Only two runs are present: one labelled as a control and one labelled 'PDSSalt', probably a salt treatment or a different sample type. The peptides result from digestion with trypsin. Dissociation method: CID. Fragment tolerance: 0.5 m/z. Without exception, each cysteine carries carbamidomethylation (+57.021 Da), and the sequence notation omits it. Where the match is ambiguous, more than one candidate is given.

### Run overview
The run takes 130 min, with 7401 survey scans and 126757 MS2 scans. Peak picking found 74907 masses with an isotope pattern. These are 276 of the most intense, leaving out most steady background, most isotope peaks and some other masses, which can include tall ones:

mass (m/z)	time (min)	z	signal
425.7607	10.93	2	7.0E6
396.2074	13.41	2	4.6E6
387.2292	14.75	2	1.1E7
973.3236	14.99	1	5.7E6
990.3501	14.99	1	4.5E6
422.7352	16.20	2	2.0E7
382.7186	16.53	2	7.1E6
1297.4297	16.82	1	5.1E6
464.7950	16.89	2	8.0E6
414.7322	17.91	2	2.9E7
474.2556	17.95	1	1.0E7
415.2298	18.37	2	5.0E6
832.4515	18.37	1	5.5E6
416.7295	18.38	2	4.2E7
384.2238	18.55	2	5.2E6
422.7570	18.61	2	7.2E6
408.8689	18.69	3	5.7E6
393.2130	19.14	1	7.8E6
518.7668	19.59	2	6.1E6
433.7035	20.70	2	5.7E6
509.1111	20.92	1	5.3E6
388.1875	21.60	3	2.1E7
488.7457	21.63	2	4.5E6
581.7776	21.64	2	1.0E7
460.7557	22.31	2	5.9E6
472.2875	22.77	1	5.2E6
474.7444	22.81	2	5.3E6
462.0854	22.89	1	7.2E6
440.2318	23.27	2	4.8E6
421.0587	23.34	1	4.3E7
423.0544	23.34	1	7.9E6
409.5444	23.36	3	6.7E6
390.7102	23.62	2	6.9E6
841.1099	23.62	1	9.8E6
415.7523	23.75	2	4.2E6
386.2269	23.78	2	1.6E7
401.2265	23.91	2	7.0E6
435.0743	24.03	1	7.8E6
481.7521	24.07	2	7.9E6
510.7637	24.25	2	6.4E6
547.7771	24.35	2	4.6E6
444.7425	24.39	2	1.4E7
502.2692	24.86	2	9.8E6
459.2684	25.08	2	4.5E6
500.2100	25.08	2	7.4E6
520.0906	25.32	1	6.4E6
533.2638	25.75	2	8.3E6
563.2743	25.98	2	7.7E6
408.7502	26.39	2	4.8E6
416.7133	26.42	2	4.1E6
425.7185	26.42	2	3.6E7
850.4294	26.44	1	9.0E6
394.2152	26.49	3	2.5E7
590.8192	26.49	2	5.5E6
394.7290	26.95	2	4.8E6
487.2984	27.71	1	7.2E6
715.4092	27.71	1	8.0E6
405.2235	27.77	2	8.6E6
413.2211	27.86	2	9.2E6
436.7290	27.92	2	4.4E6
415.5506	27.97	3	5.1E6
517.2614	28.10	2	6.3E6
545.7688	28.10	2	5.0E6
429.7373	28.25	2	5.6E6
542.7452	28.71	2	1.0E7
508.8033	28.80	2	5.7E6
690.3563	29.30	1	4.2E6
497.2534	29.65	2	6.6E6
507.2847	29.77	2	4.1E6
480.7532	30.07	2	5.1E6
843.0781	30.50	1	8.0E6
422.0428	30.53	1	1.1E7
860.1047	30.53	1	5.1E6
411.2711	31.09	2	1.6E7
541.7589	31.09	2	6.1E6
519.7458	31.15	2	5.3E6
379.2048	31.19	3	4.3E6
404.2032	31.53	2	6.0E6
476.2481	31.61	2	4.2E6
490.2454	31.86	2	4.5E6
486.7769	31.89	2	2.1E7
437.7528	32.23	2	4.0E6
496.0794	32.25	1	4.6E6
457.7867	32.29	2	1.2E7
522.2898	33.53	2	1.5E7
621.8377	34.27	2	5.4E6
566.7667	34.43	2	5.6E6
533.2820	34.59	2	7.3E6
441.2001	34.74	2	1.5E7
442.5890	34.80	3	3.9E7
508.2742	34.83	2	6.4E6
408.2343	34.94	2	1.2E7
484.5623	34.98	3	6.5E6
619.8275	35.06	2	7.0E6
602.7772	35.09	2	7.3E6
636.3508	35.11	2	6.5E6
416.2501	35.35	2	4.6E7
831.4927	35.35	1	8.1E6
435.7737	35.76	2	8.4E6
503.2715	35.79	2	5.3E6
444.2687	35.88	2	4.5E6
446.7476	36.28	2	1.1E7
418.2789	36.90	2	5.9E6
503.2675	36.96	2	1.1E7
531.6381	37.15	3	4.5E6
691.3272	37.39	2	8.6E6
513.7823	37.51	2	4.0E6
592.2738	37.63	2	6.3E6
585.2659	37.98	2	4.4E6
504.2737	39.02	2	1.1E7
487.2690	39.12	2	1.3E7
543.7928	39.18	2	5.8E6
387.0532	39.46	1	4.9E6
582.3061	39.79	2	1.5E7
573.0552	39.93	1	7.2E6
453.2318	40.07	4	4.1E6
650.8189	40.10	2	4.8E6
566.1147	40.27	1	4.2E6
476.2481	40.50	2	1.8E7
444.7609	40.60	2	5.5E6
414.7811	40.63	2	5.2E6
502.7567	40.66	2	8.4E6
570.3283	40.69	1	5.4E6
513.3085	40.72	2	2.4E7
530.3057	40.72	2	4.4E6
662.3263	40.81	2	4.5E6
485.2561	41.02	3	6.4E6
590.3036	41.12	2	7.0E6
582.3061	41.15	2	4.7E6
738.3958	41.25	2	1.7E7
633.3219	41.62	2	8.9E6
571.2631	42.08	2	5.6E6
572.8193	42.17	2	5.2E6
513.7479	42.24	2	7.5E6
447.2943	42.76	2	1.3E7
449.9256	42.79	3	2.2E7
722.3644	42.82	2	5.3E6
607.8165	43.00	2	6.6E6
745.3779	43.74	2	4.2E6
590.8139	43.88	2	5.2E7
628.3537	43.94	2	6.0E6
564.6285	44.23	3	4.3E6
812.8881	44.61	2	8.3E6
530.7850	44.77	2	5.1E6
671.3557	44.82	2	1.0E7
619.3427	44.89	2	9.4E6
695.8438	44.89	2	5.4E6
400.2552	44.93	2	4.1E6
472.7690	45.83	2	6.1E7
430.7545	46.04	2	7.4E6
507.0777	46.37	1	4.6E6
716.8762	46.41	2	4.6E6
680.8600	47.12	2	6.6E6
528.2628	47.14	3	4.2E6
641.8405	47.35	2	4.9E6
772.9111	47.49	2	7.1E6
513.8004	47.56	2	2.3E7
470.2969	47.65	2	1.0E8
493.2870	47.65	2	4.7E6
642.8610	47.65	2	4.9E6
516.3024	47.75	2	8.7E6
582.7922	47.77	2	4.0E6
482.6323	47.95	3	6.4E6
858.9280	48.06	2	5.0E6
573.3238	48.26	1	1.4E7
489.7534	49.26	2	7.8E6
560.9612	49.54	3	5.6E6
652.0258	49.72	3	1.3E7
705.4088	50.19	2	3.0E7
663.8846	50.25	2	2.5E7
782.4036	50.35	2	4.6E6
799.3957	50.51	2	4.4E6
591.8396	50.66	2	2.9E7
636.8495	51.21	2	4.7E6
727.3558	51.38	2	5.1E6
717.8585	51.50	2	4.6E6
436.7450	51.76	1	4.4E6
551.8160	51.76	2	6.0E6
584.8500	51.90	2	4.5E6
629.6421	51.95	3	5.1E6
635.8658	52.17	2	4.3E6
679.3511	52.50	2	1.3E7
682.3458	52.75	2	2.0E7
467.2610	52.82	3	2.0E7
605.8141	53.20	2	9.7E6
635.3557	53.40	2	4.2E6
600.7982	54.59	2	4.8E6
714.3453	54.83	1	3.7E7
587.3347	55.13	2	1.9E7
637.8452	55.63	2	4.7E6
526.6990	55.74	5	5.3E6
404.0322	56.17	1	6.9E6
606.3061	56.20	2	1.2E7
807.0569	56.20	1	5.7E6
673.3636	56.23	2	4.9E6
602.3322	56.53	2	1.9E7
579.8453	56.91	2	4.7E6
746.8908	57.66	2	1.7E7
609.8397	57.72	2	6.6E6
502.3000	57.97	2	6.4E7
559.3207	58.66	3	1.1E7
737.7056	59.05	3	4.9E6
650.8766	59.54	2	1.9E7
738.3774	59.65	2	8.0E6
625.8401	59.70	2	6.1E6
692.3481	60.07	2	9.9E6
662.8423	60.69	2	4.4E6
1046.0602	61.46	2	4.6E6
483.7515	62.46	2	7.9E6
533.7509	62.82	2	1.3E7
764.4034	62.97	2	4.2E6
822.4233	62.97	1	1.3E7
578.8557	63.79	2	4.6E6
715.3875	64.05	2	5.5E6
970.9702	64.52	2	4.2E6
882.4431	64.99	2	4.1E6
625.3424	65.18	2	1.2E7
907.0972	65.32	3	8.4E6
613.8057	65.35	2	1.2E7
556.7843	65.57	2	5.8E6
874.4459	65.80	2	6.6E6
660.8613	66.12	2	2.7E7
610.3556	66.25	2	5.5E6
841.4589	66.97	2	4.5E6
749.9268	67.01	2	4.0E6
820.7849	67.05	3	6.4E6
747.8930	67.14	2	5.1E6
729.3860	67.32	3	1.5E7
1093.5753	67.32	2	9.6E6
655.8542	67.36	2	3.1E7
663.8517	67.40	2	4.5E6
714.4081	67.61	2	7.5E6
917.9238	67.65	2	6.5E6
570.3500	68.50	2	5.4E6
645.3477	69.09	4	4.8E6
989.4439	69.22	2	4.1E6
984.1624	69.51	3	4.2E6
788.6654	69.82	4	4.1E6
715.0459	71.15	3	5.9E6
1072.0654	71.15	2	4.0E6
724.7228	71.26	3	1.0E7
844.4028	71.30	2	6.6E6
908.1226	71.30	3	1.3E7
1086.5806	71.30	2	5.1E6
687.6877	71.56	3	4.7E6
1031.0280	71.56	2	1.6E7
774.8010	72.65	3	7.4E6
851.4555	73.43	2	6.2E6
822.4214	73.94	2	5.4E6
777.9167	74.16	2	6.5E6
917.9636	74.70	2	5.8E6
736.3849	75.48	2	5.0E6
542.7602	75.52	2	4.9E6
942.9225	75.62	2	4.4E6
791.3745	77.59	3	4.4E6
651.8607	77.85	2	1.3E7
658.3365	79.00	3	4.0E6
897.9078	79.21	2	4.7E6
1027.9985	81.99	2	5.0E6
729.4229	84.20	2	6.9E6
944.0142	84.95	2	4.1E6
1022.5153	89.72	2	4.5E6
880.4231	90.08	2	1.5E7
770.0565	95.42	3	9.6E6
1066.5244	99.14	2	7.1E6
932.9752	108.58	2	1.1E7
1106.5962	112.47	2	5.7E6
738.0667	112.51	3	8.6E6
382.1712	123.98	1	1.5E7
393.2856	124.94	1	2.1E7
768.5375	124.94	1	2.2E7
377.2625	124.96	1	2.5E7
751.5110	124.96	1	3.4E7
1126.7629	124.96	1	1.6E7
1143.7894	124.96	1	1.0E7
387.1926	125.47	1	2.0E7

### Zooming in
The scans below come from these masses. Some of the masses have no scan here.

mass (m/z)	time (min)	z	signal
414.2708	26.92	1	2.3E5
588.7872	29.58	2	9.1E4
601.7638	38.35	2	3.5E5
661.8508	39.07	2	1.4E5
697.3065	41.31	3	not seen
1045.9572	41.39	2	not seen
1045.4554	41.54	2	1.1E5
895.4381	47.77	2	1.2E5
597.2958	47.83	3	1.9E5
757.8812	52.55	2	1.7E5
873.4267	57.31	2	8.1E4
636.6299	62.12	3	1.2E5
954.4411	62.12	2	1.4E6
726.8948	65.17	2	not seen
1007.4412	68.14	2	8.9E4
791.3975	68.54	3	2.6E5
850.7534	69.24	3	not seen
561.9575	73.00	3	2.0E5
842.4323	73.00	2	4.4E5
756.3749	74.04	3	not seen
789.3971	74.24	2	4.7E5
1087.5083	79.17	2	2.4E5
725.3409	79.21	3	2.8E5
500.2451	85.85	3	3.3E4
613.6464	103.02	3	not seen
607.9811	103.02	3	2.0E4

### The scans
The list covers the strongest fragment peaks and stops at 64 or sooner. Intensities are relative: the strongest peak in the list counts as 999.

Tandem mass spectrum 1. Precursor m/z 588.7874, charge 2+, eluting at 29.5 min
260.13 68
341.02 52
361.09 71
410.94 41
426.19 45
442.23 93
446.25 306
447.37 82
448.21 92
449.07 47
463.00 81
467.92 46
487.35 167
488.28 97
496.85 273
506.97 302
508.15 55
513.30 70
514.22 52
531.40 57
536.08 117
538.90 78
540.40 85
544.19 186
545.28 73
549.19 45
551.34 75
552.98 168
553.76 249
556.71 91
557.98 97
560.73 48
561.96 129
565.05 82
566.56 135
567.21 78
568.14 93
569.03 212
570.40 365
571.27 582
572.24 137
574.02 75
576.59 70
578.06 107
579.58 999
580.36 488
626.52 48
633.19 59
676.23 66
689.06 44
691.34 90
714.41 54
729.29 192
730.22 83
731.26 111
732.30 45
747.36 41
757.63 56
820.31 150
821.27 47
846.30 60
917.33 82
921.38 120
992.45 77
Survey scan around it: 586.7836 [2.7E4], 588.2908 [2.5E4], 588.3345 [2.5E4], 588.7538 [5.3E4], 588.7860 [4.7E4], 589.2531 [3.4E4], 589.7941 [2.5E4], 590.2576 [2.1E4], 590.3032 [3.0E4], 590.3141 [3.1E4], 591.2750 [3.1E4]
Peak labels: 487.35 -> y4, 544.19 -> y5 +G, 691.34 -> y6 +M[Oxidation], 820.31 -> y7 +E, 921.38 -> y8 +T, 992.45 -> y9 +A, 496.85 -> y9++, 633.19 -> b6, 579.58 -> precursor-H2O++, 545.28 -> y5 isotope, 821.27 -> y7 isotope
Sequence: ALATEM[Oxidation]GPNTR - 99%

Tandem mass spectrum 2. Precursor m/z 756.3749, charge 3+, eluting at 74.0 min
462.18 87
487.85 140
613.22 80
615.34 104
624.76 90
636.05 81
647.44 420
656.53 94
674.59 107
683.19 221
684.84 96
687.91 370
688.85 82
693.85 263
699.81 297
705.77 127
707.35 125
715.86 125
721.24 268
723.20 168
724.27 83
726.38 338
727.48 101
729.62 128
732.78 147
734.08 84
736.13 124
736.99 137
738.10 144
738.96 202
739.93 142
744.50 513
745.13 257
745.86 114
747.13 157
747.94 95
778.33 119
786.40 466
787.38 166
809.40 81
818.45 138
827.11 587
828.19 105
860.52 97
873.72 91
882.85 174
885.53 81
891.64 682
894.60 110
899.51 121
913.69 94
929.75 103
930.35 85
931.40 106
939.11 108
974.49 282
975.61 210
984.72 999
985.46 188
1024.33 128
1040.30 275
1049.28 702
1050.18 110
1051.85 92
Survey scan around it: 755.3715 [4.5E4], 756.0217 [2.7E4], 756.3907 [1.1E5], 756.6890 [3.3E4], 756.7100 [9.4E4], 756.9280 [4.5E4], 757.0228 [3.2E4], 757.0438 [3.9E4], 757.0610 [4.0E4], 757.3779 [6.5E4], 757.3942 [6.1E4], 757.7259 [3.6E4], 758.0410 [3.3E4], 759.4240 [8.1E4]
Peak labels: 462.18 -> y4, 721.24 -> y7 +ATS, 778.33 -> y8 +G, 974.49 -> y10 +PV, 818.45 -> y16++, 931.40 -> b9, 647.44 -> b12++ +FNT, 939.11 -> b19++, 809.40 -> b16++ or y16-H2O++, 975.61 -> y10 isotope
Sequence: MAGPFQEVAFNTPVGATSAPFK - 90%

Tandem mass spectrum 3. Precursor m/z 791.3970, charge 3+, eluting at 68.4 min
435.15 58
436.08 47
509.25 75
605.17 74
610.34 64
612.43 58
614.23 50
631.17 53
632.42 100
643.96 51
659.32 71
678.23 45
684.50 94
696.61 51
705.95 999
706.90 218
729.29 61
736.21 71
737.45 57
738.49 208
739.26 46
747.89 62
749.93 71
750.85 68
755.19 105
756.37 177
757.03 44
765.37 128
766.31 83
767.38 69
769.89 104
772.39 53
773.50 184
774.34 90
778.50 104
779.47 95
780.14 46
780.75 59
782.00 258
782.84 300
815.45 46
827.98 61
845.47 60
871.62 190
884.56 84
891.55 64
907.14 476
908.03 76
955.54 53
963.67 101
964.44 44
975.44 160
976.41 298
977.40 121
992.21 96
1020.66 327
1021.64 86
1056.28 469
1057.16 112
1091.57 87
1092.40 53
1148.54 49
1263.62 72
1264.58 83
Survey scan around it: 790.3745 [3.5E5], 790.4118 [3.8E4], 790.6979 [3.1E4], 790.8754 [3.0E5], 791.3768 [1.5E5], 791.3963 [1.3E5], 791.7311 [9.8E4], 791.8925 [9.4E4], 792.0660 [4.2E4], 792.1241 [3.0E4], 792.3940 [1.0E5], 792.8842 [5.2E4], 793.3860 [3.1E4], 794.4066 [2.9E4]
Peak labels: 684.50 -> y6, 884.56 -> y8 +VT, 955.54 -> y9 +A, 612.43 -> y11++ +HM, 747.89 -> y14++ +GLT, 827.98 -> y15++ +C, 871.62 -> y16++ +S, 907.14 -> y17++ +A, 963.67 -> y18++ +I, 992.21 -> y19++ +G, 1020.66 -> y20++ +G, 1056.28 -> y21++ +A, 631.17 -> b7, 643.96 -> b13++
Sequence: CTAGGIASCGLTHMAVTPLDLVK - 99%

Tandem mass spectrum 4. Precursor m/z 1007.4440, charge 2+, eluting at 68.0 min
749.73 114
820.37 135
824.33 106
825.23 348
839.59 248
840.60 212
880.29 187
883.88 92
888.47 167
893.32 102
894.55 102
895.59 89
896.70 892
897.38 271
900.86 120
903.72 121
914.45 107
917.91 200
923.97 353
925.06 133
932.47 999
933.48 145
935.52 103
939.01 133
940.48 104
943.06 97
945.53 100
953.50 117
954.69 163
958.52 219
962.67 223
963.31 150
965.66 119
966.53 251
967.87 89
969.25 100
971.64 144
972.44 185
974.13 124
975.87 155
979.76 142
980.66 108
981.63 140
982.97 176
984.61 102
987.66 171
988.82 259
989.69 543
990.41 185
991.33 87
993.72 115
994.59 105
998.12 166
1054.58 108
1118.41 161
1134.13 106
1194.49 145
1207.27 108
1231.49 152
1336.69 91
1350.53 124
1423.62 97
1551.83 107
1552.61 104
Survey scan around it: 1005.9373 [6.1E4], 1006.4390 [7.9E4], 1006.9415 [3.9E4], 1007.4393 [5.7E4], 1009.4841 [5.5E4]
Peak labels: 1118.41 -> y9, 1231.49 -> y10 +I, 1350.53 -> b11-NH3
Sequence: YFEDEVINGNWDEVER - 60%; anything else - 40%

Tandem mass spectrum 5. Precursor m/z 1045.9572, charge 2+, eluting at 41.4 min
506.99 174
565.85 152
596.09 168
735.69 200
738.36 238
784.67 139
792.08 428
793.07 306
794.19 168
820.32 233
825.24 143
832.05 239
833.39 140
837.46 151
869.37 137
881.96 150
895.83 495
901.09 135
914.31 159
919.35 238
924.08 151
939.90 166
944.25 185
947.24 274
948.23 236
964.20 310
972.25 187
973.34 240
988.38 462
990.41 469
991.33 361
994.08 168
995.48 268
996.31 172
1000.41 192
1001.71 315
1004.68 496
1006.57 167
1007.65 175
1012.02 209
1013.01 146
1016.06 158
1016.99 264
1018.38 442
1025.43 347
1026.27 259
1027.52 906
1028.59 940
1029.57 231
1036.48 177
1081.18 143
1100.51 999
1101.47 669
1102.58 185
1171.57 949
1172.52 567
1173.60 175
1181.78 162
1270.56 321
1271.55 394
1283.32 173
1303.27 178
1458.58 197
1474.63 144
Peak labels: 1100.51 -> y9, 1171.57 -> y10 +A, 1270.56 -> y11 +V, 1474.63 -> y13 +GF, 924.08 -> y16++ +QDE, 988.38 -> y17++ +Q, 820.32 -> b7, 919.35 -> b8 +V, 990.41 -> b9 +A, 973.34 -> b9-NH3, 1036.48 -> precursor-H2O++, 991.33 -> b9 isotope, 1101.47 -> y9 isotope, 1172.52 -> y10 isotope
Sequence: DQQDEGFVAGPEQQEQER isolated at M+1 - 90%

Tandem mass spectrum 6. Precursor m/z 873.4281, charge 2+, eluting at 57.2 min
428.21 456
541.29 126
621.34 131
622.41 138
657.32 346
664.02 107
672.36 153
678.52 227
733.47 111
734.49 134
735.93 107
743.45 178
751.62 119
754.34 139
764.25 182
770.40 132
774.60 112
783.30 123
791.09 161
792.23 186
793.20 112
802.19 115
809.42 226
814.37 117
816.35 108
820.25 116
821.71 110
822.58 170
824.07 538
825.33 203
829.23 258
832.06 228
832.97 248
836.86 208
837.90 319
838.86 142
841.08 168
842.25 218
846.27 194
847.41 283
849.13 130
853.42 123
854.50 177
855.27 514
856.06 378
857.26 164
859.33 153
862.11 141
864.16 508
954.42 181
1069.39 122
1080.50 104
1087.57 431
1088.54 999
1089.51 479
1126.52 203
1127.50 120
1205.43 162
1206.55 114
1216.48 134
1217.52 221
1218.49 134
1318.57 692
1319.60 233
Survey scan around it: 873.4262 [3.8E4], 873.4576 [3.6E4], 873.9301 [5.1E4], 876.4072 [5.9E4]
Peak labels: 428.21 -> y4, 541.29 -> y5 +L, 825.33 -> y7 +FH, 954.42 -> y8 +E, 1069.39 -> y9 +D, 1126.52 -> y10 +G, 743.45 -> y13++ +ETE, 792.23 -> b7, 1205.43 -> b10 +EFH, 1318.57 -> b11 +L, 764.25 -> a7, 864.16 -> precursor-H2O++, 793.20 -> b7 isotope, 1127.50 -> y10 isotope, 1206.55 -> b10 isotope, 1319.60 -> b11 isotope
Sequence: FIETEGDEFHLPVGR - 99%

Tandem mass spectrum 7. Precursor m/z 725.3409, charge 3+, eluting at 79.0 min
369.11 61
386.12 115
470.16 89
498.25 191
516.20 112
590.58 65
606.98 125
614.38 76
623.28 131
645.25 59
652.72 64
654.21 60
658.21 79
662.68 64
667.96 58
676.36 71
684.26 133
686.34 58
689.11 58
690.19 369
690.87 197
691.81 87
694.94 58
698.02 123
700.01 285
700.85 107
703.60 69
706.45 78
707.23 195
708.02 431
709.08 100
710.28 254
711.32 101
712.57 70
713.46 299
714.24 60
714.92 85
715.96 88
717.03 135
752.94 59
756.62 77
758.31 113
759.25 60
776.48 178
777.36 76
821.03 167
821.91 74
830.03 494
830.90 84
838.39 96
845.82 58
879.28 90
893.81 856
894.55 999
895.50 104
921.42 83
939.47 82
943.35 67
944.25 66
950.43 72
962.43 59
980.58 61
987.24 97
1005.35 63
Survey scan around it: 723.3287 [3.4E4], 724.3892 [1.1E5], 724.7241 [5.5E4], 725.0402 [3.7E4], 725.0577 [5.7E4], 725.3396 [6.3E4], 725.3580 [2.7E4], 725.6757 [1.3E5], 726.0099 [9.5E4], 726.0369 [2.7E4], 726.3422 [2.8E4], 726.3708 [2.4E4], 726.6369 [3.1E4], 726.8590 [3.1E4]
Peak labels: 623.28 -> y5, 710.28 -> y6 +S, 838.39 -> y7 +Q, 939.47 -> y8 +T, 470.16 -> y8++, 606.98 -> y10++ +CL, 700.01 -> y11++ +W, 756.62 -> y12++ +I, 830.03 -> y13++ +F, 879.28 -> y14++ +V, 516.20 -> b5, 962.43 -> b8 +FIW, 921.42 -> y8-H2O, 498.25 -> b5-H2O, 645.25 -> b6-H2O, 758.31 -> b7-H2O, 776.48 -> b13++ or b7, 711.32 -> y6 isotope, 759.25 -> b7-H2O isotope
Sequence: EATDVFIWCLTQSPESYK - 99%

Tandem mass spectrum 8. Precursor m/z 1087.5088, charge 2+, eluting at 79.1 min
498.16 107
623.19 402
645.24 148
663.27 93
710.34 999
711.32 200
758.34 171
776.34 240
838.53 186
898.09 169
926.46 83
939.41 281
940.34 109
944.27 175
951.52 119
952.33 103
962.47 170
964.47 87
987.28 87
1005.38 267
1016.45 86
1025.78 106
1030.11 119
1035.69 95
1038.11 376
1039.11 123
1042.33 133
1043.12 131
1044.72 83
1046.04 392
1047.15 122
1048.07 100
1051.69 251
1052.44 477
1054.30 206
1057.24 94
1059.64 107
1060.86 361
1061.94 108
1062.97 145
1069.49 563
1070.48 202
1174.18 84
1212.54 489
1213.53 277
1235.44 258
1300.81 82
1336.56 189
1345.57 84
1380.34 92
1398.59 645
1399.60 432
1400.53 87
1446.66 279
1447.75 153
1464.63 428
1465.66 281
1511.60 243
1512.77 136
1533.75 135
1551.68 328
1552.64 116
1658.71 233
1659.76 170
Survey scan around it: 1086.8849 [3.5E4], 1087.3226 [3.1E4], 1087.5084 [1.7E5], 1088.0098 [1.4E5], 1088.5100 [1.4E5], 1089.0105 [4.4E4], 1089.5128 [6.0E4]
Same neutral mass as scan 7, at another charge and at about the same time. Recurring here: scan 7's b8, y5, y6 and y8.
Peak labels: 623.19 -> y5, 710.34 -> y6 +S, 939.41 -> y8 +TQ, 1052.44 -> y9 +L, 1212.54 -> y10 +C, 1398.59 -> y11 +W, 1511.60 -> y12 +I, 1658.71 -> y13 +F, 663.27 -> b6, 776.34 -> b7 +I, 962.47 -> b8 +W, 1235.44 -> b10 +CL, 1336.56 -> b11 +T, 1464.63 -> b12 +Q, 1551.68 -> b13 +S, 498.16 -> b5-H2O, 645.24 -> b6-H2O, 758.34 -> b7-H2O, 1446.66 -> b12-H2O, 1533.75 -> b13-H2O, 711.32 -> y6 isotope, 940.34 -> y8 isotope, 1213.53 -> y10 isotope, 1399.60 -> y11 isotope, 1447.75 -> b12-H2O isotope, 1465.66 -> b12 isotope, 1512.77 -> y12 isotope, 1552.64 -> b13 isotope, 1659.76 -> y13 isotope
Sequence: EATDVFIWCLTQSPESYK - 99%

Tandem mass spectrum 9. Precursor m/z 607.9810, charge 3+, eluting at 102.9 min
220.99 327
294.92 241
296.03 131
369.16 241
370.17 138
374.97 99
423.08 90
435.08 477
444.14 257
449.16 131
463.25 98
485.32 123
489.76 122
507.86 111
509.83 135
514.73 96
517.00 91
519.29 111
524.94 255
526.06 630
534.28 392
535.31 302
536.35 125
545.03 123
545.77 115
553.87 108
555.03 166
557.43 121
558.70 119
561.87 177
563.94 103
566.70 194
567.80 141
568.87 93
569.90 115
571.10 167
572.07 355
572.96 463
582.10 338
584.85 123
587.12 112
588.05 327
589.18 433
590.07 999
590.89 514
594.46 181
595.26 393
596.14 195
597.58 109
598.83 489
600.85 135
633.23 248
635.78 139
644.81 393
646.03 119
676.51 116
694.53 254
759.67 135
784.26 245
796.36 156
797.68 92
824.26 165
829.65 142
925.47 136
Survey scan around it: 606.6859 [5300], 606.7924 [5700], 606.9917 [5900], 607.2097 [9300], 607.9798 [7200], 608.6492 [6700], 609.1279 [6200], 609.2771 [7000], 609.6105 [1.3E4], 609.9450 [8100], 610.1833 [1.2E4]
Peak labels: 435.08 -> y3 +EMR, 534.28 -> y4 +V, 633.23 -> y5 +V, 796.36 -> y6 +Y, 925.47 -> y7 +E, 463.25 -> y7++, 797.68 -> y13++, 784.26 -> b7, 449.16 -> b8++ +L, 595.26 -> b10++ +EY, 644.81 -> b11++ +V, 694.53 -> b12++ +V, 824.26 -> b14++ +EM
Sequence: LDEAIEILEYVVEMR - 90%

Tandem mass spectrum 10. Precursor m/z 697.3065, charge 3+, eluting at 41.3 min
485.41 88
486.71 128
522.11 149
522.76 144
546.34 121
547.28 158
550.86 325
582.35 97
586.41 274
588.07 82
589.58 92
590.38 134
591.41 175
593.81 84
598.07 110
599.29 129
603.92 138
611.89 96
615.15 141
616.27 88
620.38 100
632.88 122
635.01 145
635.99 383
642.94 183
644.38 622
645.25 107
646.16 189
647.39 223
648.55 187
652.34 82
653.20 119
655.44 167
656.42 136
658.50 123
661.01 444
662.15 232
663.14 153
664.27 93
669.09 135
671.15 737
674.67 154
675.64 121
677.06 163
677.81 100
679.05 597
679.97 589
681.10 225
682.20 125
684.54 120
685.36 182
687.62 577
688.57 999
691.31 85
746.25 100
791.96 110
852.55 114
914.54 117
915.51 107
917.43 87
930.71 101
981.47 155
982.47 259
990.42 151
Peak labels: 550.86 -> y9++, 586.41 -> y10++ +A, 635.99 -> y11++ +V, 990.42 -> b9
Sequence: DQQDEGFVAGPEQQEQER - 90%

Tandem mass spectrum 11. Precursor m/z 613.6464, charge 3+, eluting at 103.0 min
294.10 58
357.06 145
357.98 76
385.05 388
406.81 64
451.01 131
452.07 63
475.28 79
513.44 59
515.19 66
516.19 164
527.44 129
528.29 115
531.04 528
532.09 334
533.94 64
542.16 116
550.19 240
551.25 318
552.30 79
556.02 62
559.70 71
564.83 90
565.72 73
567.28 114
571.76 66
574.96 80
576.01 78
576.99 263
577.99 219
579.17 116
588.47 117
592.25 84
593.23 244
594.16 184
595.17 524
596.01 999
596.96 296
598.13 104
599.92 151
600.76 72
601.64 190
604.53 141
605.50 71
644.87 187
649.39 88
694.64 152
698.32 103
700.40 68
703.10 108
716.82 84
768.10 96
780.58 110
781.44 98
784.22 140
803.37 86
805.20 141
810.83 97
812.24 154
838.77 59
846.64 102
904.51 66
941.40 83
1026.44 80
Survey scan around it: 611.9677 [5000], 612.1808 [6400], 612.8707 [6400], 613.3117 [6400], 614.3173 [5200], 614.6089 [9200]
Peak labels: 451.01 -> y3 +EM[Oxidation]R, 550.19 -> y4 +V, 812.24 -> y6 +YV, 406.81 -> y6++, 941.40 -> y7 +E, 805.20 -> y13++, 542.16 -> b5, 784.22 -> b7 +EI, 1026.44 -> b9 +LE, 595.17 -> b10++ +Y, 644.87 -> b11++ +V
Sequence: LDEAIEILEYVVEM[Oxidation]R isolated at M+1 - 90%

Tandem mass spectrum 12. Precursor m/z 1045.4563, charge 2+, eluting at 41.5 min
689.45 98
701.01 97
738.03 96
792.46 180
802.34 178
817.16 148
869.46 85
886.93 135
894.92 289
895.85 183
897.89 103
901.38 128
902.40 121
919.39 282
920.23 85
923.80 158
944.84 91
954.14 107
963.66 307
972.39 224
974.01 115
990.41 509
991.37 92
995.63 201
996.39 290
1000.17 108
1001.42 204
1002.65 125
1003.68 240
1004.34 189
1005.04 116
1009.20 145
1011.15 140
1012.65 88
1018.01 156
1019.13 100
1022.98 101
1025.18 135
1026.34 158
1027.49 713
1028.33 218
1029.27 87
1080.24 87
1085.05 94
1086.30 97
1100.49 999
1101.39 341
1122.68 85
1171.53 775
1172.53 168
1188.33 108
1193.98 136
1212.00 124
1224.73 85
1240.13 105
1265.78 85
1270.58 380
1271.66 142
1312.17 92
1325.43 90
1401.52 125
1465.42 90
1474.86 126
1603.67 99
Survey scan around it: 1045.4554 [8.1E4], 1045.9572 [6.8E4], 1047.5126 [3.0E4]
Peak labels: 689.45 -> y5, 1100.49 -> y9, 1171.53 -> y10 +A, 1270.58 -> y11 +V, 738.03 -> y13++ +GF, 1603.67 -> y14 +E, 919.39 -> b8, 990.41 -> b9 +A, 1401.52 -> b13, 802.34 -> b7-H2O, 901.38 -> b8-H2O, 972.39 -> b9-H2O, 920.23 -> b8 isotope, 991.37 -> b9 isotope, 1101.39 -> y9 isotope, 1172.53 -> y10 isotope, 1271.66 -> y11 isotope
Sequence: DQQDEGFVAGPEQQEQER - 90%

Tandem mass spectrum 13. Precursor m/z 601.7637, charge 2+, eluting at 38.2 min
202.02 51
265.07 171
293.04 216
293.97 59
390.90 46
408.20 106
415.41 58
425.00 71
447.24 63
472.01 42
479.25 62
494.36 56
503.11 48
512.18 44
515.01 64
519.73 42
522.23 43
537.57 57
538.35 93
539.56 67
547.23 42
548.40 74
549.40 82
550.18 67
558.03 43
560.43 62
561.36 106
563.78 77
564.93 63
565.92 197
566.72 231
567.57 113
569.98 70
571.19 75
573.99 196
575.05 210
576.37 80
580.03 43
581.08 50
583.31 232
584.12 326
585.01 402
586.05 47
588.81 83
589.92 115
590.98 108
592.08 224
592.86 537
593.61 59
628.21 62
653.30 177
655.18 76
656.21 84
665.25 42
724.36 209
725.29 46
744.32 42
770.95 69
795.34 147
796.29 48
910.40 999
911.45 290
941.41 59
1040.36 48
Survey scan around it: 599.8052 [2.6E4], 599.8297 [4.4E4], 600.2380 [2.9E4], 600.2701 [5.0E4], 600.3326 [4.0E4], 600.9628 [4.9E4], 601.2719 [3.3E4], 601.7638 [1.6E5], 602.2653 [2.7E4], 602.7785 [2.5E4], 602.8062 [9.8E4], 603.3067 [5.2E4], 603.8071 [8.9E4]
Peak labels: 538.35 -> y4, 653.30 -> y5 +D, 724.36 -> y6 +A, 795.34 -> y7 +A, 910.40 -> y8 +D, 293.04 -> b2 +YE, 479.25 -> b4 +DA, 550.18 -> b5 +A, 665.25 -> b6 +D, 941.41 -> b8 +LY, 265.07 -> a2, 522.23 -> a5, 408.20 -> b3 or y3-NH3, 592.86 -> precursor-H2O++, 725.29 -> y6 isotope, 796.29 -> y7 isotope, 911.45 -> y8 isotope
Sequence: YEDAADLYDK - 99%

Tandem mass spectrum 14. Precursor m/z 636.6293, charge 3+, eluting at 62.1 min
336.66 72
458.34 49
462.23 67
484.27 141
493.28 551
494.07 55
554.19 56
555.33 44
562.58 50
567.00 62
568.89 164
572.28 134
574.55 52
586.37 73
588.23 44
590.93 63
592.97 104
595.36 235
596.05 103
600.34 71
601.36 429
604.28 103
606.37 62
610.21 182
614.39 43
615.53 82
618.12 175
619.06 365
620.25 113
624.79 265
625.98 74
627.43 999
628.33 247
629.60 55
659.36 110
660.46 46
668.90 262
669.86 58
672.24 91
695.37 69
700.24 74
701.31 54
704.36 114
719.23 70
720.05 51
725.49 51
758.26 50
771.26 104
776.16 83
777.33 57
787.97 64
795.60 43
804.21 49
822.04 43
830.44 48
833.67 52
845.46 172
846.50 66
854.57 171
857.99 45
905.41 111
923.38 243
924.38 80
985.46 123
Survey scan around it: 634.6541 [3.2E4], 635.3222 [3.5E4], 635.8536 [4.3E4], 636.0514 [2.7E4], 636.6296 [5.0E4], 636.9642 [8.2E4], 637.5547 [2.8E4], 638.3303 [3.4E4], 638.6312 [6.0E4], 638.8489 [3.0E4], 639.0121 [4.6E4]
Peak labels: 672.24 -> y6, 985.46 -> y9 +PDT, 493.28 -> y9++, 567.00 -> y10++ +F, 595.36 -> y11++ +G, 668.90 -> y12++ +F, 704.36 -> y13++ +A, 854.57 -> y17++, 572.28 -> b7, 719.23 -> b8 +F, 776.16 -> b9 +G, 923.38 -> b10 +F, 462.23 -> b10++, 619.06 -> b13++ +PDT, 845.46 -> y17-H2O++, 905.41 -> b10-H2O, 924.38 -> b10 isotope
Sequence: SIDGGAAFGFPDTPEEAAR - 90%

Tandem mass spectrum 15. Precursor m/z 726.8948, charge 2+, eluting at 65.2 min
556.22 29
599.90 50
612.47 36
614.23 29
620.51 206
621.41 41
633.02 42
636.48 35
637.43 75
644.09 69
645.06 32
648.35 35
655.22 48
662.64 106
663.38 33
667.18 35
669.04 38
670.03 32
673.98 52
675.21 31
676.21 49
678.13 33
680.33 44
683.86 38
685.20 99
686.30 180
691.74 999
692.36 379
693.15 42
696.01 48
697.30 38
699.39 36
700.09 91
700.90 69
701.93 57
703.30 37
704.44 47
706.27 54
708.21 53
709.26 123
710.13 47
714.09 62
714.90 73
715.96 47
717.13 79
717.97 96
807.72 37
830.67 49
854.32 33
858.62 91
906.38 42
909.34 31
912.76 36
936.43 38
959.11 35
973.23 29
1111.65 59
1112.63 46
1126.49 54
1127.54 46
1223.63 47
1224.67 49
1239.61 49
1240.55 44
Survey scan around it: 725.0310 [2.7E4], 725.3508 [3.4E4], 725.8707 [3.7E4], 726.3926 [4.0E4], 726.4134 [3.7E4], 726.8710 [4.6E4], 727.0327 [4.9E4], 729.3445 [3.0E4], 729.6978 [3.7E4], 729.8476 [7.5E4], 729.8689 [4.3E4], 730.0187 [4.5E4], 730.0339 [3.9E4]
Peak labels: 662.64 -> y6, 906.38 -> y8 +DE, 1126.49 -> y10 +GY, 1239.61 -> y11 +I, 620.51 -> y11++, 1127.54 -> y10 isotope, 1240.55 -> y11 isotope
Sequence: IVIGYDEGTIMIK isolated at M+1 - 45%; anything else - 55%

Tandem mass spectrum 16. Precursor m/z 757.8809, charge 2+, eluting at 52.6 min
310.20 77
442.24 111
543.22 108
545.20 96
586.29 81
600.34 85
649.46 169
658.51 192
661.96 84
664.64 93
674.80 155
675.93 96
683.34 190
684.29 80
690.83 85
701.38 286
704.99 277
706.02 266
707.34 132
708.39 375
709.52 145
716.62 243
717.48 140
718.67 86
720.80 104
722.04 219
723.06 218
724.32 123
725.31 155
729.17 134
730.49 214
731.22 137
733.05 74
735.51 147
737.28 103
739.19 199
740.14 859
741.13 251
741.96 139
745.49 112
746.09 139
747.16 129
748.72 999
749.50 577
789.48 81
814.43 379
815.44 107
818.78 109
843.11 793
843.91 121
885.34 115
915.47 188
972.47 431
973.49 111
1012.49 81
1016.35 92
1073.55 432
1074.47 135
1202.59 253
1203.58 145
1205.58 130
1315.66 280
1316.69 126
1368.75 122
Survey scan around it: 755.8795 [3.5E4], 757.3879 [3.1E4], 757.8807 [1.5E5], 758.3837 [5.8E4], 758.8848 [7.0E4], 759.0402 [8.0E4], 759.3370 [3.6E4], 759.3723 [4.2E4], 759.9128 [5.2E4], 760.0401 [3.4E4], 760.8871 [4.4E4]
Peak labels: 310.20 -> y2 +YK, 814.43 -> y6, 915.47 -> y7 +T, 972.47 -> y8 +G, 1073.55 -> y9 +T, 1202.59 -> y10 +E, 1315.66 -> y11 +I, 658.51 -> y11++, 442.24 -> b4, 543.22 -> b5 +T, 600.34 -> b6 +G, 701.38 -> b7 +T, 1205.58 -> b11, 1368.75 -> b12 +Y, 683.34 -> b7-H2O, 748.72 -> precursor-H2O++, 815.44 -> y6 isotope, 973.49 -> y8 isotope, 1203.58 -> y10 isotope, 1316.69 -> y11 isotope
Sequence: AQIETGTPYMLYK - 99%

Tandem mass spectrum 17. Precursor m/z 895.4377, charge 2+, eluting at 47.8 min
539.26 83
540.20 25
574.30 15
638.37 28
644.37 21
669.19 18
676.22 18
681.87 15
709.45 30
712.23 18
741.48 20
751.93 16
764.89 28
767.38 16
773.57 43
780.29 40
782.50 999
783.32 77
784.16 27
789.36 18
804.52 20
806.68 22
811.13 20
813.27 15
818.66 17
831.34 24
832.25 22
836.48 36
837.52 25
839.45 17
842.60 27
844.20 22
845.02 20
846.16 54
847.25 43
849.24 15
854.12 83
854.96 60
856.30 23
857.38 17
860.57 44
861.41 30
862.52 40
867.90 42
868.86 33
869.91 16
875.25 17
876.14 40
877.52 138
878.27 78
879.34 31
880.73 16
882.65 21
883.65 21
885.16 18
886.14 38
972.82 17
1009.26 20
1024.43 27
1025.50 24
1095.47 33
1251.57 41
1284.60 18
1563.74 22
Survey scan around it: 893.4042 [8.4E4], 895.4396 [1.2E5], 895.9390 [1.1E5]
Peak labels: 539.26 -> y4, 638.37 -> y5 +V, 709.45 -> y6 +A, 780.29 -> y7 +A, 1024.43 -> y9 +ED, 1095.47 -> y10 +A, 1563.74 -> y14, 782.50 -> y14++, 1251.57 -> b12, 877.52 -> b8-H2O, 540.20 -> y4 isotope
Sequence: LIPDQQAEDAAVSNYR - 99%

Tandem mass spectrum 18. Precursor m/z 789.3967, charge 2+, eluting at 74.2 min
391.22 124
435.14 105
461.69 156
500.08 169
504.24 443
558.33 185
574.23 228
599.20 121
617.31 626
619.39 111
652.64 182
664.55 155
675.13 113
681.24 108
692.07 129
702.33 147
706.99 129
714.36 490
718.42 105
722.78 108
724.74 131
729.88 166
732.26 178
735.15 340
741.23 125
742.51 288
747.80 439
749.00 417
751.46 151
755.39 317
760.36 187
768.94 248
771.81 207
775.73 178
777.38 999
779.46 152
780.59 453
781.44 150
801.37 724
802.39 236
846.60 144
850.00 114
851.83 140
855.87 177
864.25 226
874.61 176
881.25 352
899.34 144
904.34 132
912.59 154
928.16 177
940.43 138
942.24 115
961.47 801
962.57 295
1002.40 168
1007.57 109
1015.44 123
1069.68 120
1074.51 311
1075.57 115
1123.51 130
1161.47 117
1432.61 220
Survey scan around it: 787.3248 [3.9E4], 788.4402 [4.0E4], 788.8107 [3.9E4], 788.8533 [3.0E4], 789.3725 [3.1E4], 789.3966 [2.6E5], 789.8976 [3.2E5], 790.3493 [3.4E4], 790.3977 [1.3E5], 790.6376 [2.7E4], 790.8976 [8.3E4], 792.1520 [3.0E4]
Peak labels: 714.36 -> y6, 801.37 -> y7 +S, 961.47 -> y8 +C, 1074.51 -> y9 +L, 504.24 -> b5, 777.38 -> b7 +LC, 864.25 -> b8 +S, 599.20 -> b6-H2O, 617.31 -> y5 or b6, 780.59 -> precursor-H2O++, 802.39 -> y7 isotope, 962.57 -> y8 isotope, 1075.57 -> y9 isotope
Sequence: GFIDALCSPDELIK - 90%

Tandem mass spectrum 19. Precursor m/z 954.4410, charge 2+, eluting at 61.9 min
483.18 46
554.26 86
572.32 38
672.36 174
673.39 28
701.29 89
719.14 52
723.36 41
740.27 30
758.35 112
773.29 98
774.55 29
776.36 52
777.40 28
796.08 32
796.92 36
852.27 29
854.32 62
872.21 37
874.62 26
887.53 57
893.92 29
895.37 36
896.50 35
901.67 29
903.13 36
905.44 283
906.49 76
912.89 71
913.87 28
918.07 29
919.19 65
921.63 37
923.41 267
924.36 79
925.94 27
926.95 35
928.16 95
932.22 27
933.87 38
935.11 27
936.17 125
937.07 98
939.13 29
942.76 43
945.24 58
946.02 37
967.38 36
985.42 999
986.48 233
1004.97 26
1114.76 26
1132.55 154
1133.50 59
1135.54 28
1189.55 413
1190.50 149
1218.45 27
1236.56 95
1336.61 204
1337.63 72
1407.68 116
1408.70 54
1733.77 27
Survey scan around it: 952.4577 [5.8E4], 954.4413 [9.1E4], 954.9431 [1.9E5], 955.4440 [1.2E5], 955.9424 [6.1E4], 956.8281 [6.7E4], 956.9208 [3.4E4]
Same neutral mass as scan 14, at another charge and at about the same time. Recurring here: that scan's b7, b9, b10, y6 and y9.
Peak labels: 672.36 -> y6, 773.29 -> y7 +T, 985.42 -> y9 +PD, 1132.55 -> y10 +F, 1189.55 -> y11 +G, 1336.61 -> y12 +F, 1407.68 -> y13 +A, 796.92 -> y16++ +GGA, 572.32 -> b7, 776.36 -> b9 +FG, 923.41 -> b10 +F, 1135.54 -> b12 +PD, 1236.56 -> b13 +T, 1733.77 -> b18, 967.38 -> y9-H2O, 483.18 -> b6-H2O, 554.26 -> b7-H2O, 701.29 -> b8-H2O, 758.35 -> b9-H2O, 905.44 -> b10-H2O, 1218.45 -> b13-H2O, 673.39 -> y6 isotope, 777.40 -> b9 isotope, 906.49 -> b10-H2O isotope, 924.36 -> b10 isotope, 986.48 -> y9 isotope, 1133.50 -> y10 isotope, 1190.50 -> y11 isotope, 1337.63 -> y12 isotope, 1408.70 -> y13 isotope
Sequence: SIDGGAAFGFPDTPEEAAR - 99%

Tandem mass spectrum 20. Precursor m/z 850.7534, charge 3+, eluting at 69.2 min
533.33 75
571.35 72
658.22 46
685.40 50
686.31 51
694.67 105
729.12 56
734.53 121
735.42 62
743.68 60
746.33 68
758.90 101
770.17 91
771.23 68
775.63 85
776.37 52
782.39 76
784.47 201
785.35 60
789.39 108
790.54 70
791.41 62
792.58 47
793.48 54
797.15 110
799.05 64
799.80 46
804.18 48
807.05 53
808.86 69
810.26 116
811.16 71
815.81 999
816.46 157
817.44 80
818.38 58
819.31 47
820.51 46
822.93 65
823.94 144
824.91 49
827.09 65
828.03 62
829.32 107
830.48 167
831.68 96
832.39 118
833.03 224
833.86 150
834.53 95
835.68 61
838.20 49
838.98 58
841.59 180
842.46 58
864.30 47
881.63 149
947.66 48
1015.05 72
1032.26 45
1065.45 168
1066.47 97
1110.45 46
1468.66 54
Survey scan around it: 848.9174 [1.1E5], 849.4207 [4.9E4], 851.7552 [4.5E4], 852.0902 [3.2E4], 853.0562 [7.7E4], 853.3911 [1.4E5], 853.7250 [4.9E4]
Peak labels: 1065.45 -> y9, 533.33 -> y9++, 833.03 -> y15++, 1032.26 -> y19++, 658.22 -> b7, 1015.05 -> b20++, 823.94 -> y15-H2O++, 734.53 -> b15-H2O++ or y6-H2O, 789.39 -> b8 or y14++, 881.63 -> y16++ or y7, 1066.47 -> y9 isotope
Sequence: ASQSNAVMPSNVISVPSEETISFR - 90%

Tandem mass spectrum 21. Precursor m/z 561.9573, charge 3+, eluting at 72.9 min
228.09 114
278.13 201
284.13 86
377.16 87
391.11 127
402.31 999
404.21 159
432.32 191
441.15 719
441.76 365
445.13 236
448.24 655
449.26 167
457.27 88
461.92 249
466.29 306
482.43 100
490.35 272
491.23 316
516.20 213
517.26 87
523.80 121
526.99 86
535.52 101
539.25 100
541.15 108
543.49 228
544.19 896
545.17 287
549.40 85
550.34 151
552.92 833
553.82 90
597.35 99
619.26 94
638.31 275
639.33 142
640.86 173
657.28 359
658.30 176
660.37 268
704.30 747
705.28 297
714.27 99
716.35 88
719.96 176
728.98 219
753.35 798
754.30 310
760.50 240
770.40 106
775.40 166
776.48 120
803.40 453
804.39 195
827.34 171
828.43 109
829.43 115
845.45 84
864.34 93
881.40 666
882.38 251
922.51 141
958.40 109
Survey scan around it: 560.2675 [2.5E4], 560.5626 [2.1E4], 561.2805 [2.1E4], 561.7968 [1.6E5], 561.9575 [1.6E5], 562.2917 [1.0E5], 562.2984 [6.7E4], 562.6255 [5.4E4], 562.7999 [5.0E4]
Peak labels: 404.21 -> y4, 491.23 -> y5 +S, 638.31 -> y6 +F, 753.35 -> y7 +D, 377.16 -> y7++, 881.40 -> y8 +Q, 441.15 -> y8++, 728.98 -> y13++, 228.09 -> b2 +VQ, 704.30 -> b6, 803.40 -> b7 +V, 402.31 -> b7++, 466.29 -> b8++ +Q, 523.80 -> b9++ +D, 597.35 -> b10++ +F, 640.86 -> b11++ +S, 539.25 -> b5-H2O, 760.50 -> b14-H2O++, 719.96 -> b13++ or y13-H2O++, 639.33 -> y6 isotope, 705.28 -> b6 isotope, 754.30 -> y7 isotope, 804.39 -> b7 isotope, 882.38 -> y8 isotope
Sequence: VQISEFVQDFSGTVK - 99%

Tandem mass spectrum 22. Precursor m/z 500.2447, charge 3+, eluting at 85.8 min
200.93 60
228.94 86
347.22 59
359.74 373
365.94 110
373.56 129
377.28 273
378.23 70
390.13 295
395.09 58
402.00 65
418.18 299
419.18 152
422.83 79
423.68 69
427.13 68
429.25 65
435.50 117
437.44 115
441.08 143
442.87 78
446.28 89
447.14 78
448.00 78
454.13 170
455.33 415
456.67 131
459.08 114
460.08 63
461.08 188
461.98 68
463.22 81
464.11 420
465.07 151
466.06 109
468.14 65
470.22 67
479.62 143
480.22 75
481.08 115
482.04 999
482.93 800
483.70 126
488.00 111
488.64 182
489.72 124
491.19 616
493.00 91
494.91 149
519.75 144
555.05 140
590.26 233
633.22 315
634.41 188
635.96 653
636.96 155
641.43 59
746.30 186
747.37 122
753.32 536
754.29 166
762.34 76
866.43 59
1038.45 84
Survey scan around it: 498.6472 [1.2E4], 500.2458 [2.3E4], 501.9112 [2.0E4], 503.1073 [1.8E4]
Peak labels: 390.13 -> y3 +GWK, 461.08 -> y4 +A, 590.26 -> y5 +E, 753.32 -> y6 +Y, 377.28 -> y6++, 866.43 -> y7 +I, 635.96 -> y10++ +FQE, 228.94 -> b2 +DI, 633.22 -> b5 +FQE, 746.30 -> b6 +I, 373.56 -> b6++, 455.33 -> b7++ +Y, 1038.45 -> b8 +E, 519.75 -> b8++, 446.28 -> b7-H2O++, 461.98 -> y4 isotope, 754.29 -> y6 isotope
Sequence: DIFQEIYEAGWK - 99%

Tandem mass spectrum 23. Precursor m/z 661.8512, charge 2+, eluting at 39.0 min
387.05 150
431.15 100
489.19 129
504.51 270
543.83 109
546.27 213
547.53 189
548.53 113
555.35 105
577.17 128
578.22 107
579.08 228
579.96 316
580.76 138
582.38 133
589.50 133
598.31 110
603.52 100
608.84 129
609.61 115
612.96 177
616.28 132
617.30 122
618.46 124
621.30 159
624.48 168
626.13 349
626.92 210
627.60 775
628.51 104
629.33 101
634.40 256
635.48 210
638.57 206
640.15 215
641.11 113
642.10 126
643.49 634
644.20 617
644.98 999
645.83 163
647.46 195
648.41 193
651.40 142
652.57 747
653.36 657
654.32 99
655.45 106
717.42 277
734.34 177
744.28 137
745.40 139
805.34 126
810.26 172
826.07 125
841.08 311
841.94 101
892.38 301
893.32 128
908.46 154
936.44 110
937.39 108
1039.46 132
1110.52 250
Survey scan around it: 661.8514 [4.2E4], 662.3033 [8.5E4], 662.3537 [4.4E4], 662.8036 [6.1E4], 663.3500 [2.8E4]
Peak labels: 489.19 -> y5, 546.27 -> y6 +G, 647.46 -> y7 +T, 734.34 -> y8 +S, 805.34 -> y9 +A, 892.38 -> y10 +S, 1039.46 -> y11 +F, 1110.52 -> y12 +A, 431.15 -> b4, 652.57 -> precursor-H2O++, 893.32 -> y10 isotope
Sequence: LVAFSASTGEAAAK - 99%

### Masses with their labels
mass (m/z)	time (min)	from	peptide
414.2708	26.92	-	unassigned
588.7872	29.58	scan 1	ALATEM[Oxidation]GPNTR
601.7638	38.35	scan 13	YEDAADLYDK
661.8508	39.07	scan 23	LVAFSASTGEAAAK
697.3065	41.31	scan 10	DQQDEGFVAGPEQQEQER
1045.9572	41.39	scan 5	DQQDEGFVAGPEQQEQER isolated at M+1
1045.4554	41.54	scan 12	DQQDEGFVAGPEQQEQER
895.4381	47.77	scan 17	LIPDQQAEDAAVSNYR
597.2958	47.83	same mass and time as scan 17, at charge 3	LIPDQQAEDAAVSNYR
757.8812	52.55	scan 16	AQIETGTPYMLYK
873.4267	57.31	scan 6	FIETEGDEFHLPVGR
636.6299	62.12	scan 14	SIDGGAAFGFPDTPEEAAR
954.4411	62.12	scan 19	SIDGGAAFGFPDTPEEAAR
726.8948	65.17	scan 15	IVIGYDEGTIMIK isolated at M+1 (only a guess)
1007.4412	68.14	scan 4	YFEDEVINGNWDEVER (uncertain)
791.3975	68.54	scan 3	CTAGGIASCGLTHMAVTPLDLVK
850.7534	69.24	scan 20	ASQSNAVMPSNVISVPSEETISFR
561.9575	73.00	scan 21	VQISEFVQDFSGTVK
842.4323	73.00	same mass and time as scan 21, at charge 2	VQISEFVQDFSGTVK
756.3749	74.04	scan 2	MAGPFQEVAFNTPVGATSAPFK
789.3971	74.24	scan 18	GFIDALCSPDELIK
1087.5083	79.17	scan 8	EATDVFIWCLTQSPESYK
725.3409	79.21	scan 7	EATDVFIWCLTQSPESYK
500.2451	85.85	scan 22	DIFQEIYEAGWK
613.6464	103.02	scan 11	LDEAIEILEYVVEM[Oxidation]R isolated at M+1
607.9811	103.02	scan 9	LDEAIEILEYVVEMR